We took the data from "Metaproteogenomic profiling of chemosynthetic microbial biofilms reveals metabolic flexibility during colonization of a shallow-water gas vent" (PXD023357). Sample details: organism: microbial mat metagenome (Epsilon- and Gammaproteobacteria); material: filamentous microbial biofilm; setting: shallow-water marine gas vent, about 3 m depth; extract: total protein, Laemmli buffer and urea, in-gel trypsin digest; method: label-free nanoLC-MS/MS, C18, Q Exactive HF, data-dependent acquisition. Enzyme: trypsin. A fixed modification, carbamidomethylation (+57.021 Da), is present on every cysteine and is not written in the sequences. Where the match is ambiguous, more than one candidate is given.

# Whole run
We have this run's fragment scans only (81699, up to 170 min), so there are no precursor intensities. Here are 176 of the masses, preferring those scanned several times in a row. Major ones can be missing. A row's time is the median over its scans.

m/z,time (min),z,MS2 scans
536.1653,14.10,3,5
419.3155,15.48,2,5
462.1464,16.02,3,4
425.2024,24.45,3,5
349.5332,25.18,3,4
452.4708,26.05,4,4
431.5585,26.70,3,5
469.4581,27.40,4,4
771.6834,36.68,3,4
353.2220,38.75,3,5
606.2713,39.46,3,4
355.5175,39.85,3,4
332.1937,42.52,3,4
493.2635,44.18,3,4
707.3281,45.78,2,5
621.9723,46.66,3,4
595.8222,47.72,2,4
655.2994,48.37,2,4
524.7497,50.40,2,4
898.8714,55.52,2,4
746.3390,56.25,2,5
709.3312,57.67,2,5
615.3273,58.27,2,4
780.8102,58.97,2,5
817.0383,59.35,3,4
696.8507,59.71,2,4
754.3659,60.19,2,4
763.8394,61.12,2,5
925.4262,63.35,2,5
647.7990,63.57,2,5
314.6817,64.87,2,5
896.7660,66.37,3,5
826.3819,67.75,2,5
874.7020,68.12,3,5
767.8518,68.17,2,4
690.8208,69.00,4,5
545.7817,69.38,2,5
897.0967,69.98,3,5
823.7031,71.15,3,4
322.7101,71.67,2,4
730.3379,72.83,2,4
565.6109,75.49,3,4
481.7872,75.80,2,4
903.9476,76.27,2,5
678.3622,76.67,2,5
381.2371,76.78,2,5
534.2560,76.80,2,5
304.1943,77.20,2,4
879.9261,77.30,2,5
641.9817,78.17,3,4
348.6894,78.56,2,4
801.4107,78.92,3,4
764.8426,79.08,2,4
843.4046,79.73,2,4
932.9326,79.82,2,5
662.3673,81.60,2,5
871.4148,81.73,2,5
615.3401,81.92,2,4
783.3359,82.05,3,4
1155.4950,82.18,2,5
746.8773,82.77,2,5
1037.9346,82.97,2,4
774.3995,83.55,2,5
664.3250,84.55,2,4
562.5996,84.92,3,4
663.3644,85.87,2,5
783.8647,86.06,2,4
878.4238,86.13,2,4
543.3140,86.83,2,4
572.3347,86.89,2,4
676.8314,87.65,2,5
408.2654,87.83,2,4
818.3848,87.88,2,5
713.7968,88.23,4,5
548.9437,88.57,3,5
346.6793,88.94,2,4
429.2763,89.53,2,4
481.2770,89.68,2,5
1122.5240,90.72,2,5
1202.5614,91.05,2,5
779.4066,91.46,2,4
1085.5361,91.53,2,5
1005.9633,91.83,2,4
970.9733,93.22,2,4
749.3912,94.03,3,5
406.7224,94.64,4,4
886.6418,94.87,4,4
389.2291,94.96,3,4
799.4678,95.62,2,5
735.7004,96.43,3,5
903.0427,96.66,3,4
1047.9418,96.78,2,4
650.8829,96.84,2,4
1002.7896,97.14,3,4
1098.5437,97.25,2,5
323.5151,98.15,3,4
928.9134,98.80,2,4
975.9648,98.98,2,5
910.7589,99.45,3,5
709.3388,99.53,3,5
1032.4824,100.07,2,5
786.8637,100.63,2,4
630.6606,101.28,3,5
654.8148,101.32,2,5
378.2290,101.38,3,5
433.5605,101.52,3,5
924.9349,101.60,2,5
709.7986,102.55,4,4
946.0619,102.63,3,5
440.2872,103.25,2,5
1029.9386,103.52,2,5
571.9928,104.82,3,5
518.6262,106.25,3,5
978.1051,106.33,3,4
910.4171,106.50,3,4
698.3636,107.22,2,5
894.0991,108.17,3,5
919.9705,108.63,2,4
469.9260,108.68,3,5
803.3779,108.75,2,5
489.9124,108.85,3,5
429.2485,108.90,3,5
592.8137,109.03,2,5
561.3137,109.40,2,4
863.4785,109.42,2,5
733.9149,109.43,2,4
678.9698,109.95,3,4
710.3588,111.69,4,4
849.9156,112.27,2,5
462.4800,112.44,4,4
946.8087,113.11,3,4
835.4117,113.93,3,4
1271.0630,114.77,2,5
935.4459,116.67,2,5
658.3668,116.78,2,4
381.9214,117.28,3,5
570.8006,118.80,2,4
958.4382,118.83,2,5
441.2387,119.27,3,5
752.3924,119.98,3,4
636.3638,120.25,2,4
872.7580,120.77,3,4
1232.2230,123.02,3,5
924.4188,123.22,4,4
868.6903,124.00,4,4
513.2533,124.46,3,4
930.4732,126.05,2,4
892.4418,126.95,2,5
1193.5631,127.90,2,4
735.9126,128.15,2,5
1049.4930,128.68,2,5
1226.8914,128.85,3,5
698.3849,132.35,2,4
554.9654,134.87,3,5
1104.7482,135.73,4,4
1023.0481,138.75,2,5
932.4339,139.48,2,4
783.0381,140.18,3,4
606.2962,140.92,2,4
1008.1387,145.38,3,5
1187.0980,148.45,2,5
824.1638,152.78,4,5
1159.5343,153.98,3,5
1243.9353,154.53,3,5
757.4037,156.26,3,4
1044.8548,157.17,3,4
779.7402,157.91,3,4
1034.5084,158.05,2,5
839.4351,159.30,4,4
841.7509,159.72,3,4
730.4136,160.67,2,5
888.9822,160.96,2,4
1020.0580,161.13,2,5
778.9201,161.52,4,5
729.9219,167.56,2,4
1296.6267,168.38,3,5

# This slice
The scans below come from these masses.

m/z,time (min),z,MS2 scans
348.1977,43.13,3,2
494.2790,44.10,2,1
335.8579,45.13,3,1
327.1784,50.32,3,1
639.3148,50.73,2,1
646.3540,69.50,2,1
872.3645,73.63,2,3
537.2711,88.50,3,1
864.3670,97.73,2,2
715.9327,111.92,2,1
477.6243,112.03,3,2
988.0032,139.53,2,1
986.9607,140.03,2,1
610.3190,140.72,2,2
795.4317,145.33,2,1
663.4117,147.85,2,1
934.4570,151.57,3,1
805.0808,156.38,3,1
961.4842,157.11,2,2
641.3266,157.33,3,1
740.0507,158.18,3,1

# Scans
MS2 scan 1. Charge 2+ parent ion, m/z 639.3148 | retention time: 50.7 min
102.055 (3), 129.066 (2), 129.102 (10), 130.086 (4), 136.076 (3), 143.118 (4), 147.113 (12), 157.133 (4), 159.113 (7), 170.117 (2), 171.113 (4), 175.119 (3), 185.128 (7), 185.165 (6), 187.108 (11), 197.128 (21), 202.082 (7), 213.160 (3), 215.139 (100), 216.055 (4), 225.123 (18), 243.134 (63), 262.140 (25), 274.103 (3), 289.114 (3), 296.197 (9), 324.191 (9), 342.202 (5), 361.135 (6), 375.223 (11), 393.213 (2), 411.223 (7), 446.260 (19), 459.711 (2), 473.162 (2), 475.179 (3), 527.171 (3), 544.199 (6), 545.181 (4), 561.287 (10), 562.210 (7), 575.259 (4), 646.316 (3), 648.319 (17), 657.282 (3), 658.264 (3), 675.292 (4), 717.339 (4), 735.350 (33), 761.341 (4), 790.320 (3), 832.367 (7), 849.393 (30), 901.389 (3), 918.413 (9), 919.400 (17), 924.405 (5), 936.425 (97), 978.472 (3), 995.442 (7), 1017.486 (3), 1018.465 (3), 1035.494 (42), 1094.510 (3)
Annotation: 147.113 = y1 | 262.140 = y2 | 375.223 = y3 | 446.260 = y4 | 561.287 = y5 | 648.319 = y6 | 735.350 = y7 | 849.393 = y8 | 936.425 = y9 | 1035.494 = y10 | 243.134 = b2 | 342.202 = b3 | 717.339 = b7 | 832.367 = b8 | 129.102 = y1-H2O | 130.086 = y1-NH3 | 918.413 = y9-H2O | 919.400 = y9-NH3 | 459.711 = y9-H2O++ | 1017.486 = y10-H2O | 1018.465 = y10-NH3 | 225.123 = b2-H2O | 324.191 = b3-H2O | 411.223 = b4-H2O | 102.055 = a1 | 215.139 = a2 | 157.133 = internal AL-CO | 159.113 = internal VS-CO | 185.128 = internal AL | 185.165 = internal LV-CO | 187.108 = internal VS | 202.082 = internal SN | 213.160 = internal LV | 274.103 = internal SDA | 289.114 = internal SNS | 361.135 = internal SSDA
ID: ELVSNSSDALDK (0.50); or ELVSNSSDAIDK (0.50)
Leucine and isoleucine cannot be told apart here.

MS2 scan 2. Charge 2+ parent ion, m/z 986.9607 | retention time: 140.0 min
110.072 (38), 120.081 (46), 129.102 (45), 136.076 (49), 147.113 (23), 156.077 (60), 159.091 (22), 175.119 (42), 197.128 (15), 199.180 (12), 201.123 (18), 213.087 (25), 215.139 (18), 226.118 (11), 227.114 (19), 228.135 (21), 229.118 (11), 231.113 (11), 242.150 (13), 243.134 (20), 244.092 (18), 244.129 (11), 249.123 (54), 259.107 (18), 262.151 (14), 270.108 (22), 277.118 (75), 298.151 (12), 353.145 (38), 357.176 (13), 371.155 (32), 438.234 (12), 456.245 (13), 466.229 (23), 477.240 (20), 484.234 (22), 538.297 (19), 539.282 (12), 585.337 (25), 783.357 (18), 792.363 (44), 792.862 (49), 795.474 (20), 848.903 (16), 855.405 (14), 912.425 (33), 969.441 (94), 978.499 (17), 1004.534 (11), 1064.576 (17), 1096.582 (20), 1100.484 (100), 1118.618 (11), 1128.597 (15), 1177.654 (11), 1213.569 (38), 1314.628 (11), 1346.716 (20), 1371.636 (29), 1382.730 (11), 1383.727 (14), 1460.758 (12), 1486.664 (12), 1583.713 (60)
Annotation: 175.119 = y1 | 262.151 = y2 | 538.297 = y4 | 855.405 = y7 | 912.425 = y8 | 969.441 = y9 | 1100.484 = y10 | 1213.569 = y11 | 1314.628 = y12 | 1371.636 = y13 | 1486.664 = y14 | 1583.713 = y15 | 792.363 = y15++ | 848.903 = y16++ | 277.118 = b2 | 783.357 = y15-H2O++ | 259.107 = b2-H2O | 249.123 = a2 | 197.128 = internal TI-H2O | 201.123 = internal LS | 213.087 = internal PD | 215.139 = internal TI | 270.108 = internal PDG | 371.155 = internal PDGT | 120.081 = imm. F | 136.076 = imm. Y | 792.862 = y15++ iso1
ID: EFLPDGTIMGGGMEYLSR (0.99)

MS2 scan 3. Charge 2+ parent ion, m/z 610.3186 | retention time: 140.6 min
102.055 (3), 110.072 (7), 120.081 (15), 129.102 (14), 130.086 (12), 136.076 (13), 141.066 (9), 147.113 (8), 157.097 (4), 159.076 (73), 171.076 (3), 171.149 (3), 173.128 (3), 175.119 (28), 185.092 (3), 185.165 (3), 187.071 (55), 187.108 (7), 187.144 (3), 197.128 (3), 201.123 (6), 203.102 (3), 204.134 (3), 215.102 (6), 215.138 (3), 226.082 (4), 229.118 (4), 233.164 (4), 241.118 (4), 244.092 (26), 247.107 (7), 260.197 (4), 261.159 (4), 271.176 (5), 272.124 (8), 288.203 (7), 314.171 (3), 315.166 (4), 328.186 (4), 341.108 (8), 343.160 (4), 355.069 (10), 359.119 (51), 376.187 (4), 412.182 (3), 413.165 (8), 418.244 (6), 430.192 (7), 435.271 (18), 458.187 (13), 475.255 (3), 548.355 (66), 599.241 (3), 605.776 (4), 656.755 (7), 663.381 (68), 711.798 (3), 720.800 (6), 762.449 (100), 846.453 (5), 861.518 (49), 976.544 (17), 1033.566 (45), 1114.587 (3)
Annotation: 175.119 = y1 | 288.203 = y2 | 435.271 = y3 | 663.381 = y5 | 762.449 = y6 | 861.518 = y7 | 976.544 = y8 | 1033.566 = y9 | 187.071 = b2 | 244.092 = b3 | 359.119 = b4 | 458.187 = b5 | 271.176 = y2-NH3 | 418.244 = y3-NH3 | 226.082 = b3-H2O | 341.108 = b4-H2O | 159.076 = a2 | 430.192 = a5 | 187.108 = internal DV-CO | 201.123 = internal VE-CO | 215.102 = internal DV | 229.118 = internal VE | 233.164 = internal FL-CO | 261.159 = internal FL | 272.124 = internal GDV | 314.171 = internal DVV | 328.186 = internal VVE | 343.160 = internal AGDV | 376.187 = internal EVF | 475.255 = internal VEVF | 102.055 = imm. E | 120.081 = imm. F
ID: DAGDVVEVFLR (0.99)

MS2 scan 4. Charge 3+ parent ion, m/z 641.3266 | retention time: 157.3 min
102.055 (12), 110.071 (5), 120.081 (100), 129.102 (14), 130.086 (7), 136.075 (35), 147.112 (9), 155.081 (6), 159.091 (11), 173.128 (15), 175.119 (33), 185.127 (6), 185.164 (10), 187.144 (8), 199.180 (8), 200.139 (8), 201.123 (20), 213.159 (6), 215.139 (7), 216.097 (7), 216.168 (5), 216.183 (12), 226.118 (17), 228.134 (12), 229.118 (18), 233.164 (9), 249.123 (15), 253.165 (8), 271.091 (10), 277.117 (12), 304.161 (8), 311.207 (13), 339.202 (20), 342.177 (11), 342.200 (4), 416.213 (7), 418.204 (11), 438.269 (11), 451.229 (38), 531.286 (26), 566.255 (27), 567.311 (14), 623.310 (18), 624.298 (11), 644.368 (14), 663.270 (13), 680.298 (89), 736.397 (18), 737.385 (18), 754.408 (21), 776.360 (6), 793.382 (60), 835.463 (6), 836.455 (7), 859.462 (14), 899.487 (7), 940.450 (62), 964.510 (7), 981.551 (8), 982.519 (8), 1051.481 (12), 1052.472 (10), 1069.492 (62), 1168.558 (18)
Annotation: 175.119 = y1 | 304.161 = y2 | 451.229 = y3 | 226.118 = y3++ | 566.255 = y4 | 680.298 = y5 | 793.382 = y6 | 940.450 = y7 | 1069.492 = y8 | 1168.558 = y9 | 201.123 = b2 | 416.213 = b4 | 754.408 = b8 | 982.519 = b10 | 663.270 = y5-NH3 | 776.360 = y6-NH3 | 1051.481 = y8-H2O | 1052.472 = y8-NH3 | 623.310 = b7-H2O | 624.298 = b7-NH3 | 736.397 = b8-H2O | 737.385 = b8-NH3 | 835.463 = b9-H2O | 836.455 = b9-NH3 | 964.510 = b10-H2O | 173.128 = a2 | 155.081 = internal PG | 185.127 = internal AL | 185.164 = internal LV-CO | 200.139 = internal LN-CO | 213.159 = internal LV | 216.097 = internal NT | 228.134 = internal LN | 229.118 = internal VE | 249.123 = internal EF-CO | 277.117 = internal EF | 339.202 = internal PGAL | 342.200 = internal LVE | 438.269 = internal PGALV | 567.311 = internal PGALVE | 102.055 = imm. E | 120.081 = imm. F
ID: LSNTPGALVEFLNDFER (0.99)

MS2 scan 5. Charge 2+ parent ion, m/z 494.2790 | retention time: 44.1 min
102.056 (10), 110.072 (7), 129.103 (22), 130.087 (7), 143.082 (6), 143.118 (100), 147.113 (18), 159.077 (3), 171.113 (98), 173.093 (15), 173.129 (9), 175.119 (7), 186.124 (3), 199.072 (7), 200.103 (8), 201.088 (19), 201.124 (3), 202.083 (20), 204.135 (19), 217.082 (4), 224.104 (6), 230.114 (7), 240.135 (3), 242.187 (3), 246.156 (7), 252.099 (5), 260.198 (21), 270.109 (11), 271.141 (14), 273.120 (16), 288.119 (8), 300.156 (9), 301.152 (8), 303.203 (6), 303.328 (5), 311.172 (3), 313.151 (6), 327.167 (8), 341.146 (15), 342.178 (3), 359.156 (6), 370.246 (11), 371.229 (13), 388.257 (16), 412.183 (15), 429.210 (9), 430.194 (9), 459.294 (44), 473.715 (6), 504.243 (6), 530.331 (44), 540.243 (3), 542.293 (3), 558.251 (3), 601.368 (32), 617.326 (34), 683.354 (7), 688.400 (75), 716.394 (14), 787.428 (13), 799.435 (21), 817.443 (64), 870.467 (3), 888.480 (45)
Annotation: 147.113 = y1 | 260.198 = y2 | 388.257 = y3 | 459.294 = y4 | 530.331 = y5 | 601.368 = y6 | 688.400 = y7 | 817.443 = y8 | 888.480 = y9 | 171.113 = b2 | 300.156 = b3 | 129.103 = y1-H2O | 130.087 = y1-NH3 | 242.187 = y2-H2O | 370.246 = y3-H2O | 371.229 = y3-NH3 | 799.435 = y8-H2O | 870.467 = y9-H2O | 143.118 = a2 | 143.082 = internal AA | 159.077 = internal SA | 173.093 = internal AE-CO | 199.072 = internal ES-H2O | 200.103 = internal AQ | 201.088 = internal AE | 217.082 = internal ES | 230.114 = internal SAA | 270.109 = internal AES-H2O | 271.141 = internal AAQ | 288.119 = internal AES | 301.152 = internal SAAA | 342.178 = internal AAAQ | 359.156 = internal AESA | 102.056 = imm. E
ID: VAESAAAQLK (0.99)

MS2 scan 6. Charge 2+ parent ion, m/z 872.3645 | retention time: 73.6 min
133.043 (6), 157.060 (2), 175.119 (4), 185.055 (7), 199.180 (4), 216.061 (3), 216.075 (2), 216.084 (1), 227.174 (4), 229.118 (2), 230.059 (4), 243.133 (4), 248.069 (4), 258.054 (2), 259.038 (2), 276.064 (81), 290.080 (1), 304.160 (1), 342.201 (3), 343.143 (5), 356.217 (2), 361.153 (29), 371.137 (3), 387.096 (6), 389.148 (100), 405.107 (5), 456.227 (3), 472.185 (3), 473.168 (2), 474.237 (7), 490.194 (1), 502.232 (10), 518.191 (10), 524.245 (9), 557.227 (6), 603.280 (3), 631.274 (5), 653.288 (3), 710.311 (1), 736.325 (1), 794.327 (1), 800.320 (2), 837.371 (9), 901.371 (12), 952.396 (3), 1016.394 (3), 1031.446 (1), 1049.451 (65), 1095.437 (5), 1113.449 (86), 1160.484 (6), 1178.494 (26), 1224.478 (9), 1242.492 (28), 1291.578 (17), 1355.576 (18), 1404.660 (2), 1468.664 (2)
Annotation: 175.119 = y1 | 304.160 = y2 | 524.245 = y4 | 653.288 = y5 | 800.320 = y6 | 901.371 = y7 | 1016.394 = y8 | 1113.449 = y9 | 557.227 = y9++ | 1242.492 = y10 | 1355.576 = y11 | 1468.664 = y12 | 276.064 = b2 | 389.148 = b3 | 502.232 = b4 | 631.274 = b5 | 736.325 = y6-CH4SO | 837.371 = y7-CH4SO | 952.396 = y8-CH4SO | 1049.451 = y9-CH4SO | 1095.437 = y9-H2O | 1178.494 = y10-CH4SO | 1224.478 = y10-H2O | 1291.578 = y11-CH4SO | 1404.660 = y12-CH4SO | 258.054 = b2-H2O | 371.137 = b3-H2O | 710.311 = b6-H2O | 133.043 = a1 | 248.069 = a2 | 361.153 = a3 | 474.237 = a4 | 603.280 = a5 | 199.180 = internal IL-CO | 227.174 = internal IL | 229.118 = internal DI | 243.133 = internal LE | 342.201 = internal DIL | 356.217 = internal ILE
ID: CDILEPDTM[Oxidation]Q[Deamidated]GYER (0.99)

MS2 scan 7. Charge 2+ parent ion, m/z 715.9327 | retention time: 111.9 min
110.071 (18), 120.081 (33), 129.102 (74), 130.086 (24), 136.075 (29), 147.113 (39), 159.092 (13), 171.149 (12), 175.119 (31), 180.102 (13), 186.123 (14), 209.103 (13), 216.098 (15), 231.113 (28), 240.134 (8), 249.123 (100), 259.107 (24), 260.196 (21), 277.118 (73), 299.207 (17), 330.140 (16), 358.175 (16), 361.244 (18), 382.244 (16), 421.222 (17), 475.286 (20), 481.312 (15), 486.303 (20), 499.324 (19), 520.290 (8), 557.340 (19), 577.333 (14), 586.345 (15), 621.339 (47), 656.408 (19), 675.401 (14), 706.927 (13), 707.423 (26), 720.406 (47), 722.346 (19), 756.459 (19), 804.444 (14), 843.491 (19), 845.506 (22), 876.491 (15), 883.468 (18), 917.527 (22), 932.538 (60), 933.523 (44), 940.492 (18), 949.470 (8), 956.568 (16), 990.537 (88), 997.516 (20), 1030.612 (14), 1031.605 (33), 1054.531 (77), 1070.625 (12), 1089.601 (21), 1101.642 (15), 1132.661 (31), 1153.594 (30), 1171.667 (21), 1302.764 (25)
Annotation: 147.113 = y1 | 260.196 = y2 | 361.244 = y3 | 475.286 = y4 | 675.401 = y6 | 845.506 = y8 | 932.538 = y9 | 1031.605 = y10 | 1132.661 = y11 | 1302.764 = y13 | 186.123 = b2 | 299.207 = b3 | 499.324 = b5 | 756.459 = b8 | 843.491 = b9 | 956.568 = b10 | 1070.625 = b11 | 1171.667 = b12 | 129.102 = y1-H2O | 130.086 = y1-NH3 | 382.244 = b4-H2O | 481.312 = b5-H2O | 577.333 = b12-H2O++ | 706.927 = p-H2O++ | 707.423 = p-NH3++
ID: KGLTVSGLSINTLK (0.99)

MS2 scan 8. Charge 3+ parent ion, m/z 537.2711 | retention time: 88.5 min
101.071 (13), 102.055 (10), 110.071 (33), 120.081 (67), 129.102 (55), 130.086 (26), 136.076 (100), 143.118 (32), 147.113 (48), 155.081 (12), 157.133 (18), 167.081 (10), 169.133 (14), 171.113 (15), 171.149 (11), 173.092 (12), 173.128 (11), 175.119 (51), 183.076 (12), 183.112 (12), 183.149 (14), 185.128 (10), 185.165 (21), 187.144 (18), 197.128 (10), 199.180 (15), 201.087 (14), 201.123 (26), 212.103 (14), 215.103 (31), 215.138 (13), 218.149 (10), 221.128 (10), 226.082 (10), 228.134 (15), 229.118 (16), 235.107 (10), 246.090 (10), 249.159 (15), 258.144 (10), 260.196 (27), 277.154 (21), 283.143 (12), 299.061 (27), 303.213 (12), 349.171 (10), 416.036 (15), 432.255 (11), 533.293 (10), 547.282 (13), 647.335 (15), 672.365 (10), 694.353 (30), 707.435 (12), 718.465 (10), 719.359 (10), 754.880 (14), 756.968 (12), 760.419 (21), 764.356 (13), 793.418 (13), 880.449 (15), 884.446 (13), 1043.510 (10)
Annotation: 175.119 = y1 | 303.213 = y2 | 432.255 = y3 | 547.282 = y4 | 694.353 = y5 | 793.418 = y6 | 880.449 = y7 | 1043.510 = y8 | 226.082 = b2-NH3 | 101.071 = a1 | 102.055 = imm. E | 120.081 = imm. F | 136.076 = imm. Y
ID: QNLPNYSVFDEKR (0.99)

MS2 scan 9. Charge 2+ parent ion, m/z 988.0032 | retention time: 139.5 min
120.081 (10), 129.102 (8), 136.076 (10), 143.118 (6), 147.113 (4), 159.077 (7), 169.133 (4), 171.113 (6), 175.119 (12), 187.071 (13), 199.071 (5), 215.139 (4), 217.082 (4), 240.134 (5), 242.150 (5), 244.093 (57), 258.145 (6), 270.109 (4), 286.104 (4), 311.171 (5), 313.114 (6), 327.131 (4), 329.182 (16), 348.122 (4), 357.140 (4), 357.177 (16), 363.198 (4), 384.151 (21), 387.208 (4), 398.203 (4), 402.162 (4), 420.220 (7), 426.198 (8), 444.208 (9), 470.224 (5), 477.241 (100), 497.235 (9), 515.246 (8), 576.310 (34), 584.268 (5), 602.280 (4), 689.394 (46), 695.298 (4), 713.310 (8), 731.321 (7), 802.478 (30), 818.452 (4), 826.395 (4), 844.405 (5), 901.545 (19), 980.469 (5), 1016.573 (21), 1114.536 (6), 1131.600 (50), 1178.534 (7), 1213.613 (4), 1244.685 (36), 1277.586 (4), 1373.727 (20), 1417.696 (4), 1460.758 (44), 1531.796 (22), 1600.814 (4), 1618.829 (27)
Annotation: 175.119 = y1 | 363.198 = y3 | 420.220 = y4 | 477.241 = y5 | 576.310 = y6 | 689.394 = y7 | 802.478 = y8 | 901.545 = y9 | 1016.573 = y10 | 1131.600 = y11 | 1244.685 = y12 | 1373.727 = y13 | 1460.758 = y14 | 1531.796 = y15 | 1618.829 = y16 | 187.071 = b2 | 244.093 = b3 | 357.177 = b4 | 444.208 = b5 | 515.246 = b6 | 602.280 = b7 | 731.321 = b8 | 844.405 = b9 | 1600.814 = y16-H2O | 426.198 = b5-H2O | 497.235 = b6-H2O | 584.268 = b7-H2O | 713.310 = b8-H2O | 826.395 = b9-H2O | 159.077 = a2 | 329.182 = a4 | 143.118 = internal GL-CO | 171.113 = internal GL | 199.071 = internal SE-H2O | 217.082 = internal SE | 240.134 = internal GLS-H2O | 242.150 = internal AGL | 258.145 = internal GLS
ID: DAGLSASEIDDVILVGGSTR (0.99)

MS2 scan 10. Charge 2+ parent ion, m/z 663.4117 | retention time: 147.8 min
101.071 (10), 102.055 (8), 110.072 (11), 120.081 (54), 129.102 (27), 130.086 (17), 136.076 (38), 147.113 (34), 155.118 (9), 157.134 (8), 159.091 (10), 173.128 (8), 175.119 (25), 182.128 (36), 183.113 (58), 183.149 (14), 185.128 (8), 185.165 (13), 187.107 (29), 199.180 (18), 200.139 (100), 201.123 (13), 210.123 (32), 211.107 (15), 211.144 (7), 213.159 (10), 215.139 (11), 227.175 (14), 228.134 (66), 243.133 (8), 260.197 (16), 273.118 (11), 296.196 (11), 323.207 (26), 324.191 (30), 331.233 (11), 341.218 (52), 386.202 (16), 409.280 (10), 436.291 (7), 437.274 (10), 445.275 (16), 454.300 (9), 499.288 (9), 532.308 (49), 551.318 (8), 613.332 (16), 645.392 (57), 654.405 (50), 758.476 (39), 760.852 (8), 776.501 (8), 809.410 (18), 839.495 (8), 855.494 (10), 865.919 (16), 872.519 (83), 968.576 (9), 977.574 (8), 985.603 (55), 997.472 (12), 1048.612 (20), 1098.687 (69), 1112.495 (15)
Annotation: 147.113 = y1 | 260.197 = y2 | 331.233 = y3 | 445.275 = y4 | 532.308 = y5 | 645.392 = y6 | 758.476 = y7 | 872.519 = y8 | 985.603 = y9 | 1098.687 = y10 | 228.134 = b2 | 341.218 = b3 | 454.300 = b4 | 129.102 = y1-H2O | 130.086 = y1-NH3 | 855.494 = y8-NH3 | 968.576 = y9-NH3 | 210.123 = b2-H2O | 211.107 = b2-NH3 | 323.207 = b3-H2O | 324.191 = b3-NH3 | 436.291 = b4-H2O | 437.274 = b4-NH3 | 551.318 = b5-NH3 | 776.501 = b7-H2O | 977.574 = b9-H2O | 1048.612 = b10-H2O | 101.071 = a1 | 200.139 = a2 | 654.405 = p-H2O++ | 157.134 = internal AI-CO | 173.128 = internal LS-CO | 183.113 = internal LS-H2O | 185.128 = internal AI | 185.165 = internal VL-CO | 199.180 = internal LI-CO | 201.123 = internal LS | 213.159 = internal VL | 227.175 = internal LI | 273.118 = internal SNA | 386.202 = internal LSNA
ID: QVLINLLSNAIK (0.35); or QVLLNLLSNAIK (0.30); or QVILNILSNAIK (0.30)
Leucine and isoleucine cannot be told apart here.

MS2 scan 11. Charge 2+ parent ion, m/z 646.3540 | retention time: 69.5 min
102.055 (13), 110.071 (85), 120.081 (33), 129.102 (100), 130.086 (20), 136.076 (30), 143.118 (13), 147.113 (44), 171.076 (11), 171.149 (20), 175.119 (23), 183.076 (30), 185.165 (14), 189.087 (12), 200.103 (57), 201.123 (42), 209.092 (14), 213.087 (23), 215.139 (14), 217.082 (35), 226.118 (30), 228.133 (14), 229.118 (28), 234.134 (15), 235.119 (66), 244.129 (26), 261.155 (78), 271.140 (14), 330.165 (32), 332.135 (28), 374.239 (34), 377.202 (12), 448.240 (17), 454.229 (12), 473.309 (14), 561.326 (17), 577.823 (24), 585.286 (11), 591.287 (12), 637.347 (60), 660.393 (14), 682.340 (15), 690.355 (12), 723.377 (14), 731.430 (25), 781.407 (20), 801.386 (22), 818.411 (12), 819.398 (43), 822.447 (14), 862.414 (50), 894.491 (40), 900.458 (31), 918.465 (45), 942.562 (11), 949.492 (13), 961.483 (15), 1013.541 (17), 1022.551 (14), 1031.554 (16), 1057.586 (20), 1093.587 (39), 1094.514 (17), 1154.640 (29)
Annotation: 147.113 = y1 | 261.155 = y2 | 374.239 = y3 | 473.309 = y4 | 942.562 = y8 | 1057.586 = y9 | 1154.640 = y10 | 577.823 = y10++ | 235.119 = b2 | 690.355 = b6 | 819.398 = b7 | 918.465 = b8 | 1031.554 = b9 | 129.102 = y1-H2O | 130.086 = y1-NH3 | 244.129 = y2-NH3 | 332.135 = b3-H2O | 801.386 = b7-H2O | 900.458 = b8-H2O | 1013.541 = b9-H2O | 637.347 = p-H2O++ | 201.123 = internal EV-CO | 213.087 = internal PD | 228.133 = internal VQ | 229.118 = internal EV | 682.340 = internal PDVQLE | 102.055 = imm. E | 110.071 = imm. H
ID: HPDVQLEVLNK (0.99)

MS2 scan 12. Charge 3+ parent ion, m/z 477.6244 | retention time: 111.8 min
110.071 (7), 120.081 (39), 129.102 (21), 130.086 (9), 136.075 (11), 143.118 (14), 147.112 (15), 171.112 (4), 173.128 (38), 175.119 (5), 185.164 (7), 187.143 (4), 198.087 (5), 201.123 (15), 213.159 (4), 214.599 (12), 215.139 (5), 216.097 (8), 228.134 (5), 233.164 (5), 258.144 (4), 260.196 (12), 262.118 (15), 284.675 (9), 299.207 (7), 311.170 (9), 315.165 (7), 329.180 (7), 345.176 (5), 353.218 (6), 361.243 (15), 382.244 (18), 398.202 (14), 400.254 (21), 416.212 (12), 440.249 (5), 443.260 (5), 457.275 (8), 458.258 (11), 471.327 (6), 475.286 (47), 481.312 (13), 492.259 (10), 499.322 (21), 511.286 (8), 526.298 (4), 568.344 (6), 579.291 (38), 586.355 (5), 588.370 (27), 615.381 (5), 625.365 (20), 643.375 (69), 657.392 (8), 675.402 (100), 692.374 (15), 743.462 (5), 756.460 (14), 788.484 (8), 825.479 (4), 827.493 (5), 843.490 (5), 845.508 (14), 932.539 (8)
Same neutral mass as scan 7, in a different charge state and at about the same time. Recurring here: scan 7's b9, y1, y2, y3, y4, y6, y8 and y9.
Annotation: 147.112 = y1 | 260.196 = y2 | 361.243 = y3 | 475.286 = y4 | 588.370 = y5 | 675.402 = y6 | 788.484 = y7 | 845.508 = y8 | 932.539 = y9 | 299.207 = b3 | 400.254 = b4 | 499.322 = b5 | 586.355 = b6 | 643.375 = b7 | 756.460 = b8 | 843.490 = b9 | 129.102 = y1-H2O | 130.086 = y1-NH3 | 457.275 = y4-H2O | 458.258 = y4-NH3 | 657.392 = y6-H2O | 827.493 = y8-H2O | 382.244 = b4-H2O | 481.312 = b5-H2O | 568.344 = b6-H2O | 284.675 = b6-H2O++ | 625.365 = b7-H2O | 825.479 = b9-H2O | 471.327 = a5 | 615.381 = a7 | 143.118 = internal GL-CO | 171.112 = internal GL | 173.128 = internal TV-CO | 187.143 = internal LT-CO | 198.087 = internal NT-H2O | 201.123 = internal TV | 215.139 = internal LT | 216.097 = internal NT | 228.134 = internal IN | 258.144 = internal SGL | 311.170 = internal INT-H2O | 315.165 = internal SIN | 329.180 = internal INT | 345.176 = internal TVSG | 416.212 = internal SINT
ID: KGLTVSGLSINTLK (0.99)

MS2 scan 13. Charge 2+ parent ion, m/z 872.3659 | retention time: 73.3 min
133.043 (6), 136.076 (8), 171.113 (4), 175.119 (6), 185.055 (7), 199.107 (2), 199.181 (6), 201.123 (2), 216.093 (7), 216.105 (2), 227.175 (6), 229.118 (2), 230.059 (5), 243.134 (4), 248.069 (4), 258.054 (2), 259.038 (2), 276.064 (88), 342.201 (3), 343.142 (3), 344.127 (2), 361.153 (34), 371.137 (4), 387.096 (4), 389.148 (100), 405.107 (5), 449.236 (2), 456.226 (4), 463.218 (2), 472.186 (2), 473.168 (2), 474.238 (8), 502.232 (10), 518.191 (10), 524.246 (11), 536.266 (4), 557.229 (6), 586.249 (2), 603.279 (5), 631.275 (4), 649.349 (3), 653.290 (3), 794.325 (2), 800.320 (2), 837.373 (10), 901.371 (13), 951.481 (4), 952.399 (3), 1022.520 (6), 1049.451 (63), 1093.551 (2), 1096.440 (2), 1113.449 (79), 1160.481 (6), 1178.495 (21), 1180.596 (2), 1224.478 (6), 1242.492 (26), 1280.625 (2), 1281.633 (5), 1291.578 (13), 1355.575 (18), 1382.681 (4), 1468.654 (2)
Same precursor as scan 6 and at about the same time. Recurring here: scan 6's y5, y6, y7, y9, y9++, y10, y11 and y12.
Annotation: 175.119 = y1 | 524.246 = y4 | 653.290 = y5 | 800.320 = y6 | 901.371 = y7 | 1113.449 = y9 | 557.229 = y9++ | 1242.492 = y10 | 1355.575 = y11 | 1468.654 = y12 | 276.064 = b2 | 389.148 = b3 | 502.232 = b4 | 631.275 = b5 | 837.373 = y7-CH4SO | 952.399 = y8-CH4SO | 1049.451 = y9-CH4SO | 1178.495 = y10-CH4SO | 1224.478 = y10-H2O | 1291.578 = y11-CH4SO | 258.054 = b2-H2O | 371.137 = b3-H2O | 133.043 = a1 | 248.069 = a2 | 361.153 = a3 | 474.238 = a4 | 603.279 = a5 | 199.181 = internal IL-CO | 201.123 = internal DI-CO | 227.175 = internal IL | 229.118 = internal DI | 243.134 = internal LE | 342.201 = internal DIL | 136.076 = imm. Y
ID: CDILEPDTM[Oxidation]Q[Deamidated]GYER (0.99)

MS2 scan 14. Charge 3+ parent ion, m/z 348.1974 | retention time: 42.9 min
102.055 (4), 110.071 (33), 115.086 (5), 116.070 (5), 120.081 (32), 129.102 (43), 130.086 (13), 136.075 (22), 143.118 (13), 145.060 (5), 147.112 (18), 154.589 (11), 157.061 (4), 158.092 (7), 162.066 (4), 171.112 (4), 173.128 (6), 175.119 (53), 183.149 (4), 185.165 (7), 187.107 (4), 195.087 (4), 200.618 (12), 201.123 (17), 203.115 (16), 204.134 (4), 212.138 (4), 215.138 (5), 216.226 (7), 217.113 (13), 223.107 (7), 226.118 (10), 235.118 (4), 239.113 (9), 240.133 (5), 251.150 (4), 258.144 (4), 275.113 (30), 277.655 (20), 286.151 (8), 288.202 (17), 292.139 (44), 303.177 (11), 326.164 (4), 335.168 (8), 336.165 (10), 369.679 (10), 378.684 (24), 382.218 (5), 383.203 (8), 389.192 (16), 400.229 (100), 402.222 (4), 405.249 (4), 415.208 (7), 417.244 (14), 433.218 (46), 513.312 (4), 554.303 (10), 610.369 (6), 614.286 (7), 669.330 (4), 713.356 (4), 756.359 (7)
Annotation: 175.119 = y1 | 303.177 = y2 | 400.229 = y3 | 200.618 = y3++ | 513.312 = y4 | 610.369 = y5 | 239.113 = b2 | 336.165 = b3 | 433.218 = b4 | 217.113 = b4++ | 158.092 = y1-NH3 | 286.151 = y2-NH3 | 382.218 = y3-H2O | 383.203 = y3-NH3 | 415.208 = b4-H2O | 405.249 = internal PPPL | 110.071 = imm. H
ID: HTPPPLPQR (0.95)

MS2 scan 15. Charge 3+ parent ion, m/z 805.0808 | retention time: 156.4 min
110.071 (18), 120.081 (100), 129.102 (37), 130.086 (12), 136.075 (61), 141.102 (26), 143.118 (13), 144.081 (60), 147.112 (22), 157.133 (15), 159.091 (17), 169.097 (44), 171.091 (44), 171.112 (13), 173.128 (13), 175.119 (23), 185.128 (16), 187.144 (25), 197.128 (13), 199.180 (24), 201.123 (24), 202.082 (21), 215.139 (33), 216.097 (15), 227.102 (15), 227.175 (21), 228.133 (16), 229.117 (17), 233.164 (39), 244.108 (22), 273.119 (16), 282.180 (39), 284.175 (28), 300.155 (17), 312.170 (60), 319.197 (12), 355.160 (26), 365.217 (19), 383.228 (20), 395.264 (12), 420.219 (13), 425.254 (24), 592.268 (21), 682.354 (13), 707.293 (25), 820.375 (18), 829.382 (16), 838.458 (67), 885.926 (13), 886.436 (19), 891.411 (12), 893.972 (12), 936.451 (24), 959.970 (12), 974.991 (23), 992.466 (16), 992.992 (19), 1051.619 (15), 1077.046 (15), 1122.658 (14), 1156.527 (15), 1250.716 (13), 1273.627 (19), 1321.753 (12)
Annotation: 147.112 = y1 | 1156.527 = y9 | 829.382 = y14++ | 885.926 = y15++ | 936.451 = y16++ | 992.992 = y17++ | 1077.046 = y19++ | 129.102 = y1-H2O | 130.086 = y1-NH3 | 820.375 = y14-H2O++ | 233.164 = a2 | 120.081 = imm. F | 886.436 = y15++ iso1
ID: FLPALTITASEIDEGFERFEK (0.90)

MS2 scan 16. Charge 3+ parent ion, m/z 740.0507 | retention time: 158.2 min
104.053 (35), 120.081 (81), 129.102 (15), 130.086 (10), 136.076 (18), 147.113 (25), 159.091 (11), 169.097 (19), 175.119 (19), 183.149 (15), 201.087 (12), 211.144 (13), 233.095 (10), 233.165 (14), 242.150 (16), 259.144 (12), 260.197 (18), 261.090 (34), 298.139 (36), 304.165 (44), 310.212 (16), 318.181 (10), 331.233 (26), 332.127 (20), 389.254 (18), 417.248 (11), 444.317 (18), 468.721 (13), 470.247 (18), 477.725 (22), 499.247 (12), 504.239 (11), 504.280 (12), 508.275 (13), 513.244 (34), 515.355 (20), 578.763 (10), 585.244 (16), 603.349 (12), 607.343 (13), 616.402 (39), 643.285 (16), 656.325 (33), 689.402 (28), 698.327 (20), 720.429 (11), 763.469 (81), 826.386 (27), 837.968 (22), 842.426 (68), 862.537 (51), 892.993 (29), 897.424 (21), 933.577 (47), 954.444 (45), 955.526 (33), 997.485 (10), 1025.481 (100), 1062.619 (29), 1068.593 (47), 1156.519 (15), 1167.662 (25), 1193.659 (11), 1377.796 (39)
Annotation: 147.113 = y1 | 260.197 = y2 | 331.233 = y3 | 444.317 = y4 | 515.355 = y5 | 616.402 = y6 | 763.469 = y7 | 862.537 = y8 | 933.577 = y9 | 1062.619 = y10 | 1193.659 = y11 | 585.244 = b6 | 698.327 = b7 | 826.386 = b9 | 897.424 = b10 | 954.444 = b11 | 477.725 = b11++ | 1025.481 = b12 | 513.244 = b12++ | 1156.519 = b13 | 578.763 = b13++ | 643.285 = b14++ | 129.102 = y1-H2O | 130.086 = y1-NH3 | 468.721 = b11-H2O++ | 504.239 = b12-H2O++ | 997.485 = a12 | 201.087 = internal EA | 233.095 = internal MT | 242.150 = internal ALG | 261.090 = internal ME | 318.181 = internal AVF | 332.127 = internal AME | 104.053 = imm. M | 120.081 = imm. F
ID: SMTGHALGAAGAMEAVFTALAIK (0.99)

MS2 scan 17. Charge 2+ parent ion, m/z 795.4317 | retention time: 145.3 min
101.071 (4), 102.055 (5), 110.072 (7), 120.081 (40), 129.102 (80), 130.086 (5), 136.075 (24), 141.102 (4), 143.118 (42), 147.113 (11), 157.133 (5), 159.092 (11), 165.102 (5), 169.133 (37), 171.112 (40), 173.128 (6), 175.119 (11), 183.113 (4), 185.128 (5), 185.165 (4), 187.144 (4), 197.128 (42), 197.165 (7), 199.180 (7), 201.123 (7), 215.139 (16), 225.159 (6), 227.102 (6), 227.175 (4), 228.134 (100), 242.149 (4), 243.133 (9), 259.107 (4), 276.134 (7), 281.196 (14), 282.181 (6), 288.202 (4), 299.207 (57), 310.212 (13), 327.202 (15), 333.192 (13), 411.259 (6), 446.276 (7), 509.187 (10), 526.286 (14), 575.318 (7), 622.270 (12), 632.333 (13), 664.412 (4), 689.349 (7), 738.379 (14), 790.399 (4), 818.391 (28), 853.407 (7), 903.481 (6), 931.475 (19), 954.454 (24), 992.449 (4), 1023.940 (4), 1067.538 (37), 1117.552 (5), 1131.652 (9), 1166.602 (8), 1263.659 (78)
Annotation: 147.113 = y1 | 333.192 = y2 | 446.276 = y3 | 575.318 = y4 | 738.379 = y5 | 853.407 = y6 | 954.454 = y7 | 1067.538 = y8 | 1166.602 = y9 | 1263.659 = y10 | 632.333 = y10++ | 171.112 = b2 | 228.134 = b3 | 327.202 = b4 | 129.102 = y1-H2O | 130.086 = y1-NH3 | 143.118 = a2 | 299.207 = a4 | 169.133 = internal VP-CO | 187.144 = internal IT-CO | 197.128 = internal VP | 215.139 = internal IT | 243.133 = internal EI | 310.212 = internal PVI | 411.259 = internal PVIT | 509.187 = internal TDYE | 526.286 = internal PVITD | 689.349 = internal PVITDY | 102.055 = imm. E | 136.075 = imm. Y | 159.092 = imm. W
ID: GIGVPVITDYEIWK (0.80); or GIGVPVITDYELWK (0.20)
Leucine and isoleucine cannot be told apart here.

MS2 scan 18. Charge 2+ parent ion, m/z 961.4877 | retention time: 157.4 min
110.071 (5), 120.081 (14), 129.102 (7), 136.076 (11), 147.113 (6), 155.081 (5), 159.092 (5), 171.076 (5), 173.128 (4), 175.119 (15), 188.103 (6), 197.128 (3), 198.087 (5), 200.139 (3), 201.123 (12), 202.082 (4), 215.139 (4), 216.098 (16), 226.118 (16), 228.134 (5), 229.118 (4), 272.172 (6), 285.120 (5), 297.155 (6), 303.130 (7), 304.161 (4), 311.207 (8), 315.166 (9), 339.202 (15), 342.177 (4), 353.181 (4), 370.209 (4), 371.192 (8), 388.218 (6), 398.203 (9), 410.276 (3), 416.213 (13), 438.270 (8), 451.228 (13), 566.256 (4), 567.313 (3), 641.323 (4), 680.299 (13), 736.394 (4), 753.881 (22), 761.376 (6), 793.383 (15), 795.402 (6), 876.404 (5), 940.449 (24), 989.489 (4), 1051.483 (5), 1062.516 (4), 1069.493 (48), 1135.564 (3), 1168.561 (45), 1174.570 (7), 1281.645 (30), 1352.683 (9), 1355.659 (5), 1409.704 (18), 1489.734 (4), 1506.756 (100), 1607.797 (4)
The same neutral mass as scan 4, at another charge and at about the same time. The peaks in common include scan 4's y2, y3, y4, y5, y6, y7, y8 and y9.
Annotation: 175.119 = y1 | 304.161 = y2 | 451.228 = y3 | 566.256 = y4 | 680.299 = y5 | 793.383 = y6 | 940.449 = y7 | 1069.493 = y8 | 1168.561 = y9 | 1281.645 = y10 | 1352.683 = y11 | 1409.704 = y12 | 1506.756 = y13 | 753.881 = y13++ | 1607.797 = y14 | 201.123 = b2 | 315.166 = b3 | 416.213 = b4 | 641.323 = b7 | 1051.483 = y8-H2O | 1489.734 = y13-NH3 | 795.402 = y14-H2O++ | 297.155 = b3-H2O | 398.203 = b4-H2O | 736.394 = b8-H2O | 173.128 = a2 | 388.218 = a4 | 155.081 = internal PG | 188.103 = internal NT-CO | 198.087 = internal NT-H2O | 200.139 = internal LN-CO | 202.082 = internal SN | 216.098 = internal NT | 226.118 = internal PGA | 228.134 = internal LN | 229.118 = internal VE | 285.120 = internal SNT-H2O | 303.130 = internal SNT | 339.202 = internal PGAL | 438.270 = internal PGALV | 567.313 = internal PGALVE | 120.081 = imm. F
ID: LSNTPGALVEFLNDFER (0.99)

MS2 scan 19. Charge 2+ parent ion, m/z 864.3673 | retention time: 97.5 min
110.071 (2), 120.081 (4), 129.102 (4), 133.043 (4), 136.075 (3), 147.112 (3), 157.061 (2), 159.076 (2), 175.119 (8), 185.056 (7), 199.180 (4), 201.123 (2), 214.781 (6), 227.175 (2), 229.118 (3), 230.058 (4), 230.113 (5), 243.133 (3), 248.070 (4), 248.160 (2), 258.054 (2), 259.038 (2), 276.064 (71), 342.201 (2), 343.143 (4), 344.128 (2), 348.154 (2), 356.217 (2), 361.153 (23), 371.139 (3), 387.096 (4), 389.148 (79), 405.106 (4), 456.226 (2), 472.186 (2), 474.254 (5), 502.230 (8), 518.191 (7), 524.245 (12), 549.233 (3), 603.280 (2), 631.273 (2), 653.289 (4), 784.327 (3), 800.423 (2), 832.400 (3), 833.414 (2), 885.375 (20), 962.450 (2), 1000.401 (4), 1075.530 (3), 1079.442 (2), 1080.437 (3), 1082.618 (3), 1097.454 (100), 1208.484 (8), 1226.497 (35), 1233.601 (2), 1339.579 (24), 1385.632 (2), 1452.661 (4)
Relative to scan 6, the neutral mass is about 15.99 Da lighter. Recurring here: scan 6's b2, b3, b4, b5, y1, y4 and y5. Shifted by that mass, divided by the ion's charge: scan 6's y6 to 784.327, y7 to 885.375, y8 to 1000.401, y9 to 1097.454, y9++ to 549.233.
Annotation: 175.119 = y1 | 524.245 = y4 | 653.289 = y5 | 784.327 = y6 | 885.375 = y7 | 1000.401 = y8 | 1097.454 = y9 | 549.233 = y9++ | 1226.497 = y10 | 1339.579 = y11 | 1452.661 = y12 | 276.064 = b2 | 389.148 = b3 | 502.230 = b4 | 631.273 = b5 | 1079.442 = y9-H2O | 1080.437 = y9-NH3 | 1208.484 = y10-H2O | 258.054 = b2-H2O | 371.139 = b3-H2O | 133.043 = a1 | 248.070 = a2 | 361.153 = a3 | 603.280 = a5 | 199.180 = internal IL-CO | 201.123 = internal DI-CO | 227.175 = internal IL | 229.118 = internal DI | 243.133 = internal LE | 342.201 = internal DIL | 356.217 = internal ILE | 136.075 = imm. Y
ID: CDILEPDTMQ[Deamidated]GYER (0.99)

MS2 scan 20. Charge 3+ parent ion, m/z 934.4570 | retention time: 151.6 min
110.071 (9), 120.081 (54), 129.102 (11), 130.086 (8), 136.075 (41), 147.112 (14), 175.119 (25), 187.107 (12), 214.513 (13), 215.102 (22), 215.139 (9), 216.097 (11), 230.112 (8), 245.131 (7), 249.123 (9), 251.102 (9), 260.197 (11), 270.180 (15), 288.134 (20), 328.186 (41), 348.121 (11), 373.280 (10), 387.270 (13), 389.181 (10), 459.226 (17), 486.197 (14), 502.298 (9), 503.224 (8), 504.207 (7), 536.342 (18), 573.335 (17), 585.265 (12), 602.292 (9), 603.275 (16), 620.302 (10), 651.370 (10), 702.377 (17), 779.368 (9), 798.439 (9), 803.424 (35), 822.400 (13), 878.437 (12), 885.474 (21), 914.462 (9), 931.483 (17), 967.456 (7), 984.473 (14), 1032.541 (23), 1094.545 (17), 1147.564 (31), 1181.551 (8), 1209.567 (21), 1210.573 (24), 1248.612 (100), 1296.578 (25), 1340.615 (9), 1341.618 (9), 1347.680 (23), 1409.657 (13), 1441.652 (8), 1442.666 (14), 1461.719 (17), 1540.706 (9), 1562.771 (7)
Annotation: 175.119 = y1 | 387.270 = y3 | 502.298 = y4 | 573.335 = y5 | 702.377 = y6 | 803.424 = y7 | 270.180 = b3 | 914.462 = y8-H2O | 328.186 = internal DIV | 120.081 = imm. F | 136.075 = imm. Y
ID: LGVLGDWDKPYLTM[Oxidation]DFETEADIVR via the M+2 peak (0.90)

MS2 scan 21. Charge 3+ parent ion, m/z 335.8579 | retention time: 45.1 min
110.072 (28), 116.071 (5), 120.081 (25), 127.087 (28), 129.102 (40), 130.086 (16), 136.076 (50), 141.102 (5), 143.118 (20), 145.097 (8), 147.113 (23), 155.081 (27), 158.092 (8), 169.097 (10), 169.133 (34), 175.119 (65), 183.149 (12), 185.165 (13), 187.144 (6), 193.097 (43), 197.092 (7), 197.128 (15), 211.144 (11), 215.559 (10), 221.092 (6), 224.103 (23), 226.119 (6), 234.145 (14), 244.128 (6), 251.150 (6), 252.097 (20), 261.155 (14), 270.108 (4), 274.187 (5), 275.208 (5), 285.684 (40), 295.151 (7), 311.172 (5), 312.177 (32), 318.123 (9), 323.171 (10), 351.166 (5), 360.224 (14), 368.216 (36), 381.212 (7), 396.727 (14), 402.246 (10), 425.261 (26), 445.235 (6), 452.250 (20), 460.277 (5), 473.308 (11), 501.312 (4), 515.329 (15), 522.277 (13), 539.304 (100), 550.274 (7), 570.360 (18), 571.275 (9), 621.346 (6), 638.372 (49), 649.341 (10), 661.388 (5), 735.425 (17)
Annotation: 175.119 = y1 | 312.177 = y2 | 425.261 = y3 | 539.304 = y4 | 638.372 = y5 | 735.425 = y6 | 368.216 = y6++ | 396.727 = y7++ | 158.092 = y1-NH3 | 295.151 = y2-NH3 | 522.277 = y4-NH3 | 621.346 = y5-NH3 | 445.235 = y8-NH3++ | 197.092 = b2-NH3 | 351.166 = b4-NH3 | 311.172 = internal PVN | 110.072 = imm. H
ID: VNGPVNLHR (0.99)

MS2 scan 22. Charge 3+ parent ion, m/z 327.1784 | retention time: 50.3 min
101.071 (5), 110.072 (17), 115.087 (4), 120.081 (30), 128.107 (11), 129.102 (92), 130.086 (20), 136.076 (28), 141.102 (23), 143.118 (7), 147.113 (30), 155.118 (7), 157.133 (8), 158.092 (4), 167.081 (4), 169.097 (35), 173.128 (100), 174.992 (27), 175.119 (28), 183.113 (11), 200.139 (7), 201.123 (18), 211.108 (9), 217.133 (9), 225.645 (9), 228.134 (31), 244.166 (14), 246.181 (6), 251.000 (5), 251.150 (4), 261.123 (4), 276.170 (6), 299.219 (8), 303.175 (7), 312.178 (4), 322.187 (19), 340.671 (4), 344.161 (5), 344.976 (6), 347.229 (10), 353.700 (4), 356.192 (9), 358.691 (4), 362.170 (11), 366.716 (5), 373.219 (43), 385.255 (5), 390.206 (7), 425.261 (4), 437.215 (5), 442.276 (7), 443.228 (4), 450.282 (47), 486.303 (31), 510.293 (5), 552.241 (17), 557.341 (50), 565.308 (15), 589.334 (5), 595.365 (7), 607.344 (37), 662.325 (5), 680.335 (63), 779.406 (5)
Annotation: 175.119 = y1 | 322.187 = y2 | 450.282 = y3 | 225.645 = y3++ | 565.308 = y4 | 680.335 = y5 | 340.671 = y5++ | 779.406 = y6 | 390.206 = y6++ | 201.123 = b2 | 158.092 = y1-NH3 | 217.133 = y3-NH3++ | 662.325 = y5-H2O | 183.113 = b2-H2O | 173.128 = a2 | 120.081 = imm. F
ID: LSVDDKFR (0.99)

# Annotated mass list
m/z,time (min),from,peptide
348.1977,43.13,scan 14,HTPPPLPQR
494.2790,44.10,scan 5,VAESAAAQLK
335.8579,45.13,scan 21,VNGPVNLHR
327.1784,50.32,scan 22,LSVDDKFR
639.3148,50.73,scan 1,ELVSNSSDALDK (I or L uncertain)
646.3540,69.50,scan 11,HPDVQLEVLNK
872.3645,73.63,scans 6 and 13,CDILEPDTM[Oxidation]Q[Deamidated]GYER
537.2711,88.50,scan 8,QNLPNYSVFDEKR
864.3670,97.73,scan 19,CDILEPDTMQ[Deamidated]GYER
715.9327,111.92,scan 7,KGLTVSGLSINTLK
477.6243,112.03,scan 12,KGLTVSGLSINTLK
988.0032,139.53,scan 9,DAGLSASEIDDVILVGGSTR
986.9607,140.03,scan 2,EFLPDGTIMGGGMEYLSR
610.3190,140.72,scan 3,DAGDVVEVFLR
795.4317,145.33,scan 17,GIGVPVITDYEIWK (I or L uncertain)
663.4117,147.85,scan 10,QVLINLLSNAIK (I or L uncertain)
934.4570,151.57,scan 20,LGVLGDWDKPYLTM[Oxidation]DFETEADIVR via the M+2 peak
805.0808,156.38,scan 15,FLPALTITASEIDEGFERFEK
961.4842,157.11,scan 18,LSNTPGALVEFLNDFER
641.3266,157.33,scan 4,LSNTPGALVEFLNDFER
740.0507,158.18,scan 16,SMTGHALGAAGAMEAVFTALAIK